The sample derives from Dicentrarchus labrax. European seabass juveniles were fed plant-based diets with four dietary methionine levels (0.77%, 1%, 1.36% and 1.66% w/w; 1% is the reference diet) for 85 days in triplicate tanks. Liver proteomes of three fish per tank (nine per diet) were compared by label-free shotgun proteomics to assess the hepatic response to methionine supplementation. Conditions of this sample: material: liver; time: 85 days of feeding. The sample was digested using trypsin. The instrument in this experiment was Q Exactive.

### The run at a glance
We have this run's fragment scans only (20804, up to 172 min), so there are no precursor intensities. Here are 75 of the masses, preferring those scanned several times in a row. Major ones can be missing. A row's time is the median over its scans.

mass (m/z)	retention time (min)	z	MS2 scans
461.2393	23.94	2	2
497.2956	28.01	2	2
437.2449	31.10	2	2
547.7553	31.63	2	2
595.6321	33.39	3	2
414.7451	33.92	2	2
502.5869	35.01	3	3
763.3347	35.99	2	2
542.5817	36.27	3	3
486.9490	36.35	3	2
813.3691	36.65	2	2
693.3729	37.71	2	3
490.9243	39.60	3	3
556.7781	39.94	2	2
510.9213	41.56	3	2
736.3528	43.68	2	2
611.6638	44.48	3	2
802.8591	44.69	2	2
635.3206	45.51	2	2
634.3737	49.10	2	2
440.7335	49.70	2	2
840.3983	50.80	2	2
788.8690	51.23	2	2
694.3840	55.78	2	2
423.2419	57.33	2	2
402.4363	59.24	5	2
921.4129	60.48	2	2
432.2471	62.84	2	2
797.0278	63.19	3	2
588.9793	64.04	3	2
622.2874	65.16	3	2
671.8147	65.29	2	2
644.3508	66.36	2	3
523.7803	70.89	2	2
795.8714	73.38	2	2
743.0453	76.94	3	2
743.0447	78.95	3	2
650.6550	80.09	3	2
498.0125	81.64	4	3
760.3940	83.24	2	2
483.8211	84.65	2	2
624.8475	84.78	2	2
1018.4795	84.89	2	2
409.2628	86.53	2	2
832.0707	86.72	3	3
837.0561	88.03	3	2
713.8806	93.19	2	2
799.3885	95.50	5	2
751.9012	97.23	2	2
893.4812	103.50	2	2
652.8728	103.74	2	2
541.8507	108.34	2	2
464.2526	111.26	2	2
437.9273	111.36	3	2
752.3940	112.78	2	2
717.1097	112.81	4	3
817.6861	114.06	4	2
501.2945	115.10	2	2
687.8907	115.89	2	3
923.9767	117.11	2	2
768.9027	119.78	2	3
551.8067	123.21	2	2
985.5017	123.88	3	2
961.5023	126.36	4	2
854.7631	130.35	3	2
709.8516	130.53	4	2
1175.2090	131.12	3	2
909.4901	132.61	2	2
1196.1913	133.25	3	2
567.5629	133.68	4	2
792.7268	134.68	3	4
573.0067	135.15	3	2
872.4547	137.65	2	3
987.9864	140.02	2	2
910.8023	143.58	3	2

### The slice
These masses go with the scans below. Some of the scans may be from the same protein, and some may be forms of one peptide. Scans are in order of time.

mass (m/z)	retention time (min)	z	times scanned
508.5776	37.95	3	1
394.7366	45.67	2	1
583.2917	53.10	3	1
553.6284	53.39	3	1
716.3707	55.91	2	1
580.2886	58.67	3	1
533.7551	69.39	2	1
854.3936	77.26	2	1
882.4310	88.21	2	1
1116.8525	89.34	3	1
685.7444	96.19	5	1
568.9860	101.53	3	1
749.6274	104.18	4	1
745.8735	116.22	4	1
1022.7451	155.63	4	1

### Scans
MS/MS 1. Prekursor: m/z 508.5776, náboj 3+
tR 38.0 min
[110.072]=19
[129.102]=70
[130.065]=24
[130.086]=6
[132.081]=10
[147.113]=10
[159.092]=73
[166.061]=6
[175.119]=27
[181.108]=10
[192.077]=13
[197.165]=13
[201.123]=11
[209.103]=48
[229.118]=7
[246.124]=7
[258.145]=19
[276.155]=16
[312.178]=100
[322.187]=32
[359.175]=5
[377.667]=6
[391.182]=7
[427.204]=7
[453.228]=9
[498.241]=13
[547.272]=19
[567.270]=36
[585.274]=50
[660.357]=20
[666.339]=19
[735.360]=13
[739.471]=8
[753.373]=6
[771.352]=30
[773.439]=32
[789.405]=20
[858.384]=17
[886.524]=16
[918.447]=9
Assigned peaks: 175.12 (y1); 312.18 (y2); 427.20 (y3); 498.24 (y4); 585.27 (y5); 771.35 (y6); 858.38 (y7); 209.10 (b2); 322.19 (b3); 453.23 (b4); 567.27 (b5); 666.34 (b6); 753.37 (b7); 377.67 (y6-NH3^2); 735.36 (b7-H2O); 181.11 (a2); 359.18 (internal-IMN); 110.07 (imm H); 159.09 (imm W)
Rank 1: AHIMNVSWSADHR
How sure: high
Source protein: Dihydrolipoamide acetyltransferase component of pyruvate dehydrogenase complex (dbt, A0A8C4DXP5)
Further peaks fit a co-eluting peptide: KLLIGVDEK (2+, m/z 507.81): 147.11 (y1); 276.16 (y2); 391.18 (y3); 547.27 (y5); 660.36 (y6); 739.47 (b7); 773.44 (y7); 886.52 (y8)

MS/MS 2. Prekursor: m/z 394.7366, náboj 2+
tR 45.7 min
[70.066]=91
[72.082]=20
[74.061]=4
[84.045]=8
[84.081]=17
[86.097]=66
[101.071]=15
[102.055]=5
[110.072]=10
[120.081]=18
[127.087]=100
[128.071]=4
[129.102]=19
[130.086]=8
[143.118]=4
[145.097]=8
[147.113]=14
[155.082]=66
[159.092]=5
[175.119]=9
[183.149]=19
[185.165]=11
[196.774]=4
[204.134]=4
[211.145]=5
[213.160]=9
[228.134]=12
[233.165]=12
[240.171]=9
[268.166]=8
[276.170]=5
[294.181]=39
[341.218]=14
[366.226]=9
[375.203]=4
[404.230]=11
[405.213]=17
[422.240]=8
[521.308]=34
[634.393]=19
Assigned peaks: 147.11 (y1); 294.18 (y2); 422.24 (y3); 521.31 (y4); 634.39 (y5); 366.23 (y6^2); 155.08 (b2); 268.17 (b3); 129.10 (y1-H2O); 130.09 (y1-NH3); 276.17 (y2-H2O); 404.23 (y3-H2O); 405.21 (y3-NH3); 127.09 (a2); 240.17 (a3); 183.15 (internal-PI-CO); 185.17 (internal-IV-CO); 211.15 (internal-PI); 213.16 (internal-IV); 228.13 (internal-VQ); 341.22 (internal-IVQ); 375.20 (internal-VQF); 70.07 (imm P); 72.08 (imm V); 84.05 (imm Q-NH3); 84.08 (imm K-NH3); 86.10 (imm L/I); 101.07 (imm Q); 120.08 (imm F)
Rank 1: GPIVQFK
How sure: high
Source protein: Dihydrolipoamide acetyltransferase component of pyruvate dehydrogenase complex (dbt, A0A8C4DXP5)

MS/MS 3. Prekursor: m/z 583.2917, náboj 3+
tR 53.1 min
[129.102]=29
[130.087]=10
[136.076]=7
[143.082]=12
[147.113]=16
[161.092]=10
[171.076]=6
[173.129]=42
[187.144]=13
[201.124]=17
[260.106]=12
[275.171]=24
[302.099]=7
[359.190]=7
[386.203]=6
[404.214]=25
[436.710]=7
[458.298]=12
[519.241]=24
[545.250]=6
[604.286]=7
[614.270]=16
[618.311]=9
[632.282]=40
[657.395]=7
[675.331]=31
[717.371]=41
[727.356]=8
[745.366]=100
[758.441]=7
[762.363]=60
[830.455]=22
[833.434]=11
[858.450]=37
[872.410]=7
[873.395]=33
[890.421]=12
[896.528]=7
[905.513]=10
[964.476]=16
Assigned peaks: 147.11 (y1); 275.17 (y3); 404.21 (y4); 519.24 (y5); 618.31 (y6); 675.33 (y7); 762.36 (y8); 890.42 (y9); 545.25 (b4); 632.28 (b5); 745.37 (b6); 858.45 (b7); 129.10 (y1-H2O); 130.09 (y1-NH3); 201.12 (y2-NH3); 386.20 (y4-H2O); 872.41 (y9-H2O); 873.40 (y9-NH3); 436.71 (y9-H2O^2); 614.27 (b5-H2O); 727.36 (b6-H2O); 604.29 (a5); 717.37 (a6); 830.46 (a7); 260.11 (internal-VC(cam)); 302.10 (internal-DEG)
Rank 1: ERVC(cam)SLIQSGVDEGAK
How sure: high
Source protein: Methylmalonate-semialdehyde/malonate-semialdehyde dehydrogenase [acylating], mitochondrial (A0A8C4EXU7)

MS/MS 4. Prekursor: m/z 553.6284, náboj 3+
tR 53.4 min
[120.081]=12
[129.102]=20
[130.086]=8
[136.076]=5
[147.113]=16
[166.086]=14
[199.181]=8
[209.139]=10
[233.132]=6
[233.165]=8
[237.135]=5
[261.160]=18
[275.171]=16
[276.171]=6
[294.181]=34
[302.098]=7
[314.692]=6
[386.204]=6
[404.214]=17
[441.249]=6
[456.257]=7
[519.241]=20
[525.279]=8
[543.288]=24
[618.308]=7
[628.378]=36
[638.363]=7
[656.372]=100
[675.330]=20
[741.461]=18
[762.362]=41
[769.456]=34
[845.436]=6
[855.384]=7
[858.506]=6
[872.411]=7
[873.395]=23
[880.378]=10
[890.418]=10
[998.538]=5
Assigned peaks: 147.11 (y1); 275.17 (y3); 404.21 (y4); 519.24 (y5); 618.31 (y6); 675.33 (y7); 762.36 (y8); 890.42 (y9); 456.26 (b4); 543.29 (b5); 656.37 (b6); 769.46 (b7); 129.10 (y1-H2O); 130.09 (y1-NH3); 386.20 (y4-H2O); 872.41 (y9-H2O); 873.40 (y9-NH3); 525.28 (b5-H2O); 638.36 (b6-H2O); 628.38 (a6); 741.46 (a7); 302.10 (internal-DEG)
Rank 1: ARVESLIQSGVDEGAK
How sure: high
Source protein: a variant or close relative of Methylmalonate-semialdehyde/malonate-semialdehyde dehydrogenase [acylating], mitochondrial (A0A8C4EXU7)

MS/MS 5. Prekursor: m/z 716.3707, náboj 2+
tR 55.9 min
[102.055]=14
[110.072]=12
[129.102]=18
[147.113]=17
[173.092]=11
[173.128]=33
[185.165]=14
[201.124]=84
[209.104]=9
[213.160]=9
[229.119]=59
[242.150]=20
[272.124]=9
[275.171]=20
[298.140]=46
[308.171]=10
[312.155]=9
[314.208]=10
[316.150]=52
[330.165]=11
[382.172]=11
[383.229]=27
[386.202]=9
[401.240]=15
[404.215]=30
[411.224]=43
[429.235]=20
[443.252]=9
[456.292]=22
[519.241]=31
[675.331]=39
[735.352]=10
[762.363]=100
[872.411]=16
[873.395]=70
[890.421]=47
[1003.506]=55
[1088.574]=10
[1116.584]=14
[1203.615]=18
Against scan 4, this peptide measures about 227.14 Da lighter. The peaks in common include scan 4's y1, y3, y4, y5, y7, y8 and y9. Shifted by that mass: that scan's b4 to 229.12 (b2 here), b5 to 316.15 (b3 here), b6 to 429.24 (b4 here).
Assigned peaks: 147.11 (y1); 275.17 (y3); 404.22 (y4); 519.24 (y5); 675.33 (y7); 762.36 (y8); 890.42 (y9); 1003.51 (y10); 1116.58 (y11); 1203.62 (y12); 229.12 (b2); 316.15 (b3); 429.24 (b4); 129.10 (y1-H2O); 386.20 (y4-H2O); 872.41 (y9-H2O); 873.40 (y9-NH3); 298.14 (b3-H2O); 411.22 (b4-H2O); 201.12 (a2); 401.24 (a4); 242.15 (internal-IQ); 272.12 (internal-GVD); 312.16 (internal-ESL-H2O); 314.21 (internal-SLI); 330.17 (internal-ESL); 443.25 (internal-ESLI); 102.06 (imm E)
Rank 1: VESLIQSGVDEGAK
How sure: high
Source protein: a variant or close relative of Methylmalonate-semialdehyde/malonate-semialdehyde dehydrogenase [acylating], mitochondrial (A0A8C4EXU7)

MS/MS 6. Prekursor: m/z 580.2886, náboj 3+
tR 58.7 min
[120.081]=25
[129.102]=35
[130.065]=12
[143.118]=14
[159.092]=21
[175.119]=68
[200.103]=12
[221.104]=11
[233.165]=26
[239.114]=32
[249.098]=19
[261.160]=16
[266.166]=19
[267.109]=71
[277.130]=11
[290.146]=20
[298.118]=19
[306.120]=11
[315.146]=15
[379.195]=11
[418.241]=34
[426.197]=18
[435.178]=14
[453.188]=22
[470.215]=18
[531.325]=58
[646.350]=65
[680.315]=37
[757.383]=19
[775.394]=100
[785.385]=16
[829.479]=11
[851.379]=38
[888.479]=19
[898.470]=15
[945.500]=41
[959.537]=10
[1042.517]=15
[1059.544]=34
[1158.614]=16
Assigned peaks: 175.12 (y1); 290.15 (y2); 418.24 (y3); 531.33 (y4); 266.17 (y4^2); 646.35 (y5); 775.39 (y6); 888.48 (y7); 945.50 (y8); 1059.54 (y9); 1158.61 (y10); 267.11 (b2); 453.19 (b3); 680.32 (b5); 851.38 (b7); 426.20 (b7^2); 757.38 (y6-H2O); 379.20 (y6-H2O^2); 1042.52 (y9-NH3); 249.10 (b2-H2O); 435.18 (b3-H2O); 239.11 (a2); 315.15 (internal-WQ); 159.09 (imm W)
Rank 1: HEWQVNGLEDLKDR
How sure: high
Source protein: Cofilin 1 (cfl1, A0A8C4HUB3)

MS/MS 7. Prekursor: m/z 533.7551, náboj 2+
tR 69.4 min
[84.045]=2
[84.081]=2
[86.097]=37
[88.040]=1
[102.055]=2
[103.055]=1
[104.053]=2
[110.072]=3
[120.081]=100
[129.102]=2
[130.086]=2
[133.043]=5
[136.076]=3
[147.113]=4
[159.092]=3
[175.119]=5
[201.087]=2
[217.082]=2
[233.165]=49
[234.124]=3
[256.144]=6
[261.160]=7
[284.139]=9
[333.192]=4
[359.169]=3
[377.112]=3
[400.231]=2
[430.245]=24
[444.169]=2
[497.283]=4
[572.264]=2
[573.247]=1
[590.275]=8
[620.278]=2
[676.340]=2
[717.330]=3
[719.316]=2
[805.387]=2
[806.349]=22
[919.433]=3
Assigned peaks: 147.11 (y1); 333.19 (y2); 430.25 (y3); 590.28 (y4); 719.32 (y5); 806.35 (y6); 919.43 (y7); 261.16 (b2); 129.10 (y1-H2O); 130.09 (y1-NH3); 572.26 (y4-H2O); 573.25 (y4-NH3); 233.17 (a2); 217.08 (internal-SE); 256.14 (internal-PW-CO); 284.14 (internal-PW); 377.11 (internal-SEC(cam)); 444.17 (internal-C(cam)PW); 84.05 (imm E-H2O); 84.08 (imm K-NH3); 86.10 (imm L/I); 102.06 (imm E); 120.08 (imm F); 133.04 (imm C(cam)); 159.09 (imm W)
Rank 1: FLSEC(cam)PWK
How sure: high
Source protein: Pyruvate carboxylase (LOC127379184, A0A8C4HME9)

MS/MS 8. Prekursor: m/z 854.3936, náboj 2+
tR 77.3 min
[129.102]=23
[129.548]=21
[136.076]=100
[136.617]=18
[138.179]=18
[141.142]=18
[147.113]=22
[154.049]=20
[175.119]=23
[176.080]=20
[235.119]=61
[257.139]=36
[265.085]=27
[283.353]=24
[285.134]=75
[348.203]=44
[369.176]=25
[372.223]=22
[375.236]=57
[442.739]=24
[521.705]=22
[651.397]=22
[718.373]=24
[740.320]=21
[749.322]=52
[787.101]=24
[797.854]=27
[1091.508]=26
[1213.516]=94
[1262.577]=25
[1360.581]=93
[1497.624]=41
Assigned peaks: 175.12 (y1); 375.24 (y3); 718.37 (y6); 1213.52 (y10); 1360.58 (y11); 749.32 (y12^2); 797.85 (y13^2); 348.20 (b3); 740.32 (y12-H2O^2); 235.12 (internal-PH); 257.14 (internal-HF-CO); 285.13 (internal-HF); 136.08 (imm Y)
Rank 1: IPHFGYC(cam)DEVDLSR
How sure: high
Source protein: Dihydrolipoamide acetyltransferase component of pyruvate dehydrogenase complex (dbt, A0A8C4DXP5)

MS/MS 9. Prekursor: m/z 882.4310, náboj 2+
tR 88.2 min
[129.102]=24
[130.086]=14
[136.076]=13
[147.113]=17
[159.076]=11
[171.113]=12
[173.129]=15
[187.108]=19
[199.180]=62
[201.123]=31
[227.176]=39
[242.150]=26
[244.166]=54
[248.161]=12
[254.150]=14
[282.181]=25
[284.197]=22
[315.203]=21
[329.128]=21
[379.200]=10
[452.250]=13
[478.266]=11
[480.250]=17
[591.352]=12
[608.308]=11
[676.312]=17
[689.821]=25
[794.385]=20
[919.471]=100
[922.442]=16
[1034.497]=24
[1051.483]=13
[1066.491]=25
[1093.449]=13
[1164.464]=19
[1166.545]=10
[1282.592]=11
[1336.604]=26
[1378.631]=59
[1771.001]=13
Assigned peaks: 147.11 (y1); 244.17 (y2); 315.20 (y3); 478.27 (y4); 591.35 (y5); 919.47 (y8); 1034.50 (y9); 1336.60 (y12); 187.11 (b2); 129.10 (y1-H2O); 130.09 (y1-NH3); 282.18 (b3-H2O); 329.13 (internal-PC(cam)A); 676.31 (internal-PC(cam)ALYA); 136.08 (imm Y)
Rank 1: VSLQGNMDPC(cam)ALYAPK
How sure: high
Source protein: Uroporphyrinogen decarboxylase (urod, A0A8C4GTP4)

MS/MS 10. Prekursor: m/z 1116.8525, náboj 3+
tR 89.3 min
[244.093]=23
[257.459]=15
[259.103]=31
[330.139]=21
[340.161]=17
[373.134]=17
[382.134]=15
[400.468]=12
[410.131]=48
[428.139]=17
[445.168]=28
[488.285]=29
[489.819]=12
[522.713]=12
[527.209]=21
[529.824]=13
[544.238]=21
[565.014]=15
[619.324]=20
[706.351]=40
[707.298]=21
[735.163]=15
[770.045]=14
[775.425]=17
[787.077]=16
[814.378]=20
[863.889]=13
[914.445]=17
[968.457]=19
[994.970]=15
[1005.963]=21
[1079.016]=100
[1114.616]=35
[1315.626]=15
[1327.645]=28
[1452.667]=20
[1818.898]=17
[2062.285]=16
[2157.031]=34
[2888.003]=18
Assigned peaks: 488.29 (y5); 619.32 (y6); 706.35 (y7); 914.45 (y9); 2157.03 (y20); 1079.02 (y20^2); 1452.67 (y26^2); 259.10 (b3); 330.14 (b4); 445.17 (b5); 544.24 (b6); 707.30 (b7); 428.14 (b5-NH3); 527.21 (b6-NH3); 244.09 (internal-EN); 340.16 (internal-PGGQ); 373.13 (internal-ENE)
Rank 1: SGNADVYENEIPGGQYTNLHFQAHSMGLGNK
How sure: fairly high
Source protein: Pyruvate carboxylase (LOC127379184, A0A8C4HME9)

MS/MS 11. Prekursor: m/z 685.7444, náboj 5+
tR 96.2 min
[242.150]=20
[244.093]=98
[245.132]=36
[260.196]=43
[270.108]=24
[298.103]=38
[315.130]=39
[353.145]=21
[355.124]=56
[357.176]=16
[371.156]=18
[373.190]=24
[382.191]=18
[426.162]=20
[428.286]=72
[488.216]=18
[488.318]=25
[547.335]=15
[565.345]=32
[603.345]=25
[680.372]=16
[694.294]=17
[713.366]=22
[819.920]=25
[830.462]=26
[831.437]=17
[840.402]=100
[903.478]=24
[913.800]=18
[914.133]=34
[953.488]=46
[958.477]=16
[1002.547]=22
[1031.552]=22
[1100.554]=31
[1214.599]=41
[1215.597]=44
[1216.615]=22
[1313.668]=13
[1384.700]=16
Assigned peaks: 260.20 (y2); 428.29 (y4); 565.35 (y5); 680.37 (y6); 840.40 (y7); 953.49 (y8); 1100.55 (y9); 1214.60 (y10); 1313.67 (y11); 1384.70 (y12); 245.13 (b2); 373.19 (b3); 488.22 (b4); 242.15 (internal-AAV); 244.09 (internal-DAG); 270.11 (internal-PDG); 315.13 (internal-QDA); 357.18 (internal-LQD); 371.16 (internal-PDGT); 1215.60 (y10 13C)
Rank 1: MLQDAGAPDGTLNIIHGQHAAVNFIC(cam)DHPAIK
How sure: fairly high
Source protein: a variant or close relative of Methylmalonate-semialdehyde/malonate-semialdehyde dehydrogenase [acylating], mitochondrial (A0A8C4EXU7)

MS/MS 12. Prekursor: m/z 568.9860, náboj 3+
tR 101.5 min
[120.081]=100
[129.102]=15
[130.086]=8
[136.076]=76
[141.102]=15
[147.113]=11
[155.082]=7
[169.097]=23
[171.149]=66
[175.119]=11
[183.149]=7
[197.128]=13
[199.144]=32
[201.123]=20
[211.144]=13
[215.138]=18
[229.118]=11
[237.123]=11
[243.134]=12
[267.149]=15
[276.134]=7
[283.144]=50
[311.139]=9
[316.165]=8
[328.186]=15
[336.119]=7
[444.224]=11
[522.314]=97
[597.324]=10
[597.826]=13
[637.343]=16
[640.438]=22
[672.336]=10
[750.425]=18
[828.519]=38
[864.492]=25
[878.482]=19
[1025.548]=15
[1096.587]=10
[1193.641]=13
Assigned peaks: 175.12 (y1); 522.31 (y4); 637.34 (y5); 750.43 (y6); 878.48 (y7); 1025.55 (y8); 1096.59 (y9); 1193.64 (y10); 597.32 (y10^2); 199.14 (b2); 328.19 (b3); 171.15 (a2); 141.10 (internal-AP-CO); 169.10 (internal-AP); 201.12 (internal-VE-CO); 215.14 (internal-EI-CO); 229.12 (internal-VE); 243.13 (internal-EI); 276.13 (internal-FQ); 316.17 (internal-PAF); 444.22 (internal-PAFQ); 672.34 (internal-PAFQLD); 120.08 (imm F); 597.83 (y10^2 13C)
Rank 1: VVEIAPAFQLDPHLR
How sure: high
Source protein: Pyruvate carboxylase (LOC127379184, A0A8C4HME9)

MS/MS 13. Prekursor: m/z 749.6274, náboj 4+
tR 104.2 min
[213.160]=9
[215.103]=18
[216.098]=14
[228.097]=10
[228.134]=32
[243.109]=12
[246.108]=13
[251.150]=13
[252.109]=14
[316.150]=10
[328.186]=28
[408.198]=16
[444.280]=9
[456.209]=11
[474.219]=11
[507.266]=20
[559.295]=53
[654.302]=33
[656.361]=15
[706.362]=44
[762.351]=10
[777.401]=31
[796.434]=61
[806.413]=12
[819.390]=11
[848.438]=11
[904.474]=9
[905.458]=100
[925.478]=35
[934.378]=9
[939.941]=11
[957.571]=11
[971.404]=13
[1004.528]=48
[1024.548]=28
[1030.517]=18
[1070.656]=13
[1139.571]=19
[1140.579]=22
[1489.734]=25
Assigned peaks: 559.30 (y6); 706.36 (y7); 777.40 (y8); 848.44 (y9); 905.46 (y10); 1004.53 (y11); 252.11 (b2); 408.20 (b4); 507.27 (b5); 654.30 (b6); 762.35 (b14^2); 939.94 (b17^2); 213.16 (internal-LV); 216.10 (internal-NT); 228.13 (internal-IN); 243.11 (internal-NQ)
Rank 1: NHGVVM(ox)PDANKENTINQLVGAAFGAAGQR
How sure: low
Alternatives: NHGVVM(ox)PDANKENTLNQLVGAAFGAAGQR (low)
Leucine and isoleucine cannot be told apart here.
Source protein: Methylmalonate-semialdehyde/malonate-semialdehyde dehydrogenase [acylating], mitochondrial (A0A8C4EXU7)

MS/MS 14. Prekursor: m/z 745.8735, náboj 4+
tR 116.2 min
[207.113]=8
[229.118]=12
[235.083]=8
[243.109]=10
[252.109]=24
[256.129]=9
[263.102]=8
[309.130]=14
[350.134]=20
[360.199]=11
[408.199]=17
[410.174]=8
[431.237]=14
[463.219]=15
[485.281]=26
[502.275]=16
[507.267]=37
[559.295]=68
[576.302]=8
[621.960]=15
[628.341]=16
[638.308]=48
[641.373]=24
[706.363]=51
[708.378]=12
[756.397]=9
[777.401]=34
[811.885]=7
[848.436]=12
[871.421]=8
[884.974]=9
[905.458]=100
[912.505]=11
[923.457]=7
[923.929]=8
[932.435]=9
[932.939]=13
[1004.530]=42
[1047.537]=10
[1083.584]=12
Assigned peaks: 360.20 (y3); 431.24 (y4); 502.28 (y5); 559.30 (y6); 706.36 (y7); 777.40 (y8); 848.44 (y9); 905.46 (y10); 1004.53 (y11); 252.11 (b2); 309.13 (b3); 408.20 (b4); 507.27 (b5); 638.31 (b6); 932.44 (b17^2); 621.96 (b17^3); 235.08 (b2-NH3); 923.93 (b17-NH3^2); 243.11 (internal-NQ); 932.94 (b17^2 13C)
Rank 1: NHGVVMPDANKEN(deam)TINQLVGAAFGAAGQR
How sure: very low
Alternatives: NHGVVMPDANKENTIN(deam)QLVGAAFGAAGQR (very low); NHGVVMPDAN(deam)KENTINQLVGAAFGAAGQR (very low); NHGVVMPDAN(deam)KENTLNQLVGAAFGAAGQR (very low)
Source protein: Methylmalonate-semialdehyde/malonate-semialdehyde dehydrogenase [acylating], mitochondrial (A0A8C4EXU7)

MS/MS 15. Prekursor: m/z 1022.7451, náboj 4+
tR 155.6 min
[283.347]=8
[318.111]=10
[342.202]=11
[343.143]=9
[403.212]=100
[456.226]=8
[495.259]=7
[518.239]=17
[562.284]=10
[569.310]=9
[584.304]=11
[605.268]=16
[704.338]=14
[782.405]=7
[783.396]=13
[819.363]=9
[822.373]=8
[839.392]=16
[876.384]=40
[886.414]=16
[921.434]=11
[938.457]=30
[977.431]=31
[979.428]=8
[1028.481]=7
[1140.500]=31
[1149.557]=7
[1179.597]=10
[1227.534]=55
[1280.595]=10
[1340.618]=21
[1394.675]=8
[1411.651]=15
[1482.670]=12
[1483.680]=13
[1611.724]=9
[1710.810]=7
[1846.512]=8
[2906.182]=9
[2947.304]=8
Assigned peaks: 403.21 (y3); 518.24 (y4); 605.27 (y5); 704.34 (y6); 819.36 (y7); 876.38 (y8); 977.43 (y9); 1140.50 (y10); 1227.53 (y11); 1340.62 (y12); 1411.65 (y13); 1482.67 (y14); 1611.72 (y15); 1710.81 (y16); 562.28 (b5); 839.39 (b7); 938.46 (b8); 1149.56 (b10); 1280.60 (b11); 822.37 (b7-NH3); 921.43 (b8-NH3); 318.11 (internal-GME); 343.14 (internal-PNM); 456.23 (internal-PNML); 569.31 (internal-PNMLL); 1483.68 (y14 13C)
Rank 1: VFDSLNYVPNMLLGMEAAGAAGGVVEAAISYTGDVSDPMR
How sure: fairly high
Source protein: Pyruvate carboxylase (LOC127379184, A0A8C4HME9)

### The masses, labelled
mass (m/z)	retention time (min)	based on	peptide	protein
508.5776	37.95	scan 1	AHIMNVSWSADHR	dbt
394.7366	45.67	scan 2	GPIVQFK	dbt
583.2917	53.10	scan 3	ERVC(cam)SLIQSGVDEGAK	Methylmalonate-semialdehyde/malonate-semialdehyde dehydrogenase [acylating], mitochondrial (A0A8C4EXU7)
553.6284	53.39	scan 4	ARVESLIQSGVDEGAK	a variant or close relative of Methylmalonate-semialdehyde/malonate-semialdehyde dehydrogenase [acylating], mitochondrial (A0A8C4EXU7)
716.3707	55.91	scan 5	VESLIQSGVDEGAK	a variant or close relative of Methylmalonate-semialdehyde/malonate-semialdehyde dehydrogenase [acylating], mitochondrial (A0A8C4EXU7)
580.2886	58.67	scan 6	HEWQVNGLEDLKDR	cfl1
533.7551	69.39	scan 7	FLSEC(cam)PWK	Pyruvate carboxylase (A0A8C4HME9)
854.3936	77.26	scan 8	IPHFGYC(cam)DEVDLSR	dbt
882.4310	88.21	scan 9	VSLQGNMDPC(cam)ALYAPK	urod
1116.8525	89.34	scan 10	SGNADVYENEIPGGQYTNLHFQAHSMGLGNK	Pyruvate carboxylase (A0A8C4HME9)
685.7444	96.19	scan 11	MLQDAGAPDGTLNIIHGQHAAVNFIC(cam)DHPAIK	a variant or close relative of Methylmalonate-semialdehyde/malonate-semialdehyde dehydrogenase [acylating], mitochondrial (A0A8C4EXU7)
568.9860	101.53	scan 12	VVEIAPAFQLDPHLR	Pyruvate carboxylase (A0A8C4HME9)
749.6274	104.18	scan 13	NHGVVM(ox)PDANKENTINQLVGAAFGAAGQR (I or L uncertain)	Methylmalonate-semialdehyde/malonate-semialdehyde dehydrogenase [acylating], mitochondrial (A0A8C4EXU7)
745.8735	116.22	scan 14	NHGVVMPDANKEN(deam)TINQLVGAAFGAAGQR (site uncertain)	Methylmalonate-semialdehyde/malonate-semialdehyde dehydrogenase [acylating], mitochondrial (A0A8C4EXU7)
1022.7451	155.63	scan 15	VFDSLNYVPNMLLGMEAAGAAGGVVEAAISYTGDVSDPMR	Pyruvate carboxylase (A0A8C4HME9)

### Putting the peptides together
- Scans 1, 2 and 8: 3 peptides of Dihydrolipoamide acetyltransferase component of pyruvate dehydrogenase complex (dbt, A0A8C4DXP5). These scans cover residues 62-68, 287-300 and 455-467 of its 496 residues.
- Scans 3, 4, 5, 11, 13 and 14: 5 peptides of Methylmalonate-semialdehyde/malonate-semialdehyde dehydrogenase [acylating], mitochondrial (A0A8C4EXU7) or of its close relatives.
- Scans 7, 10, 12 and 15: 4 peptides of Pyruvate carboxylase (LOC127379184, A0A8C4HME9). These scans cover residues 292-306, 636-643, 694-733 and 874-904 of its 1197 residues.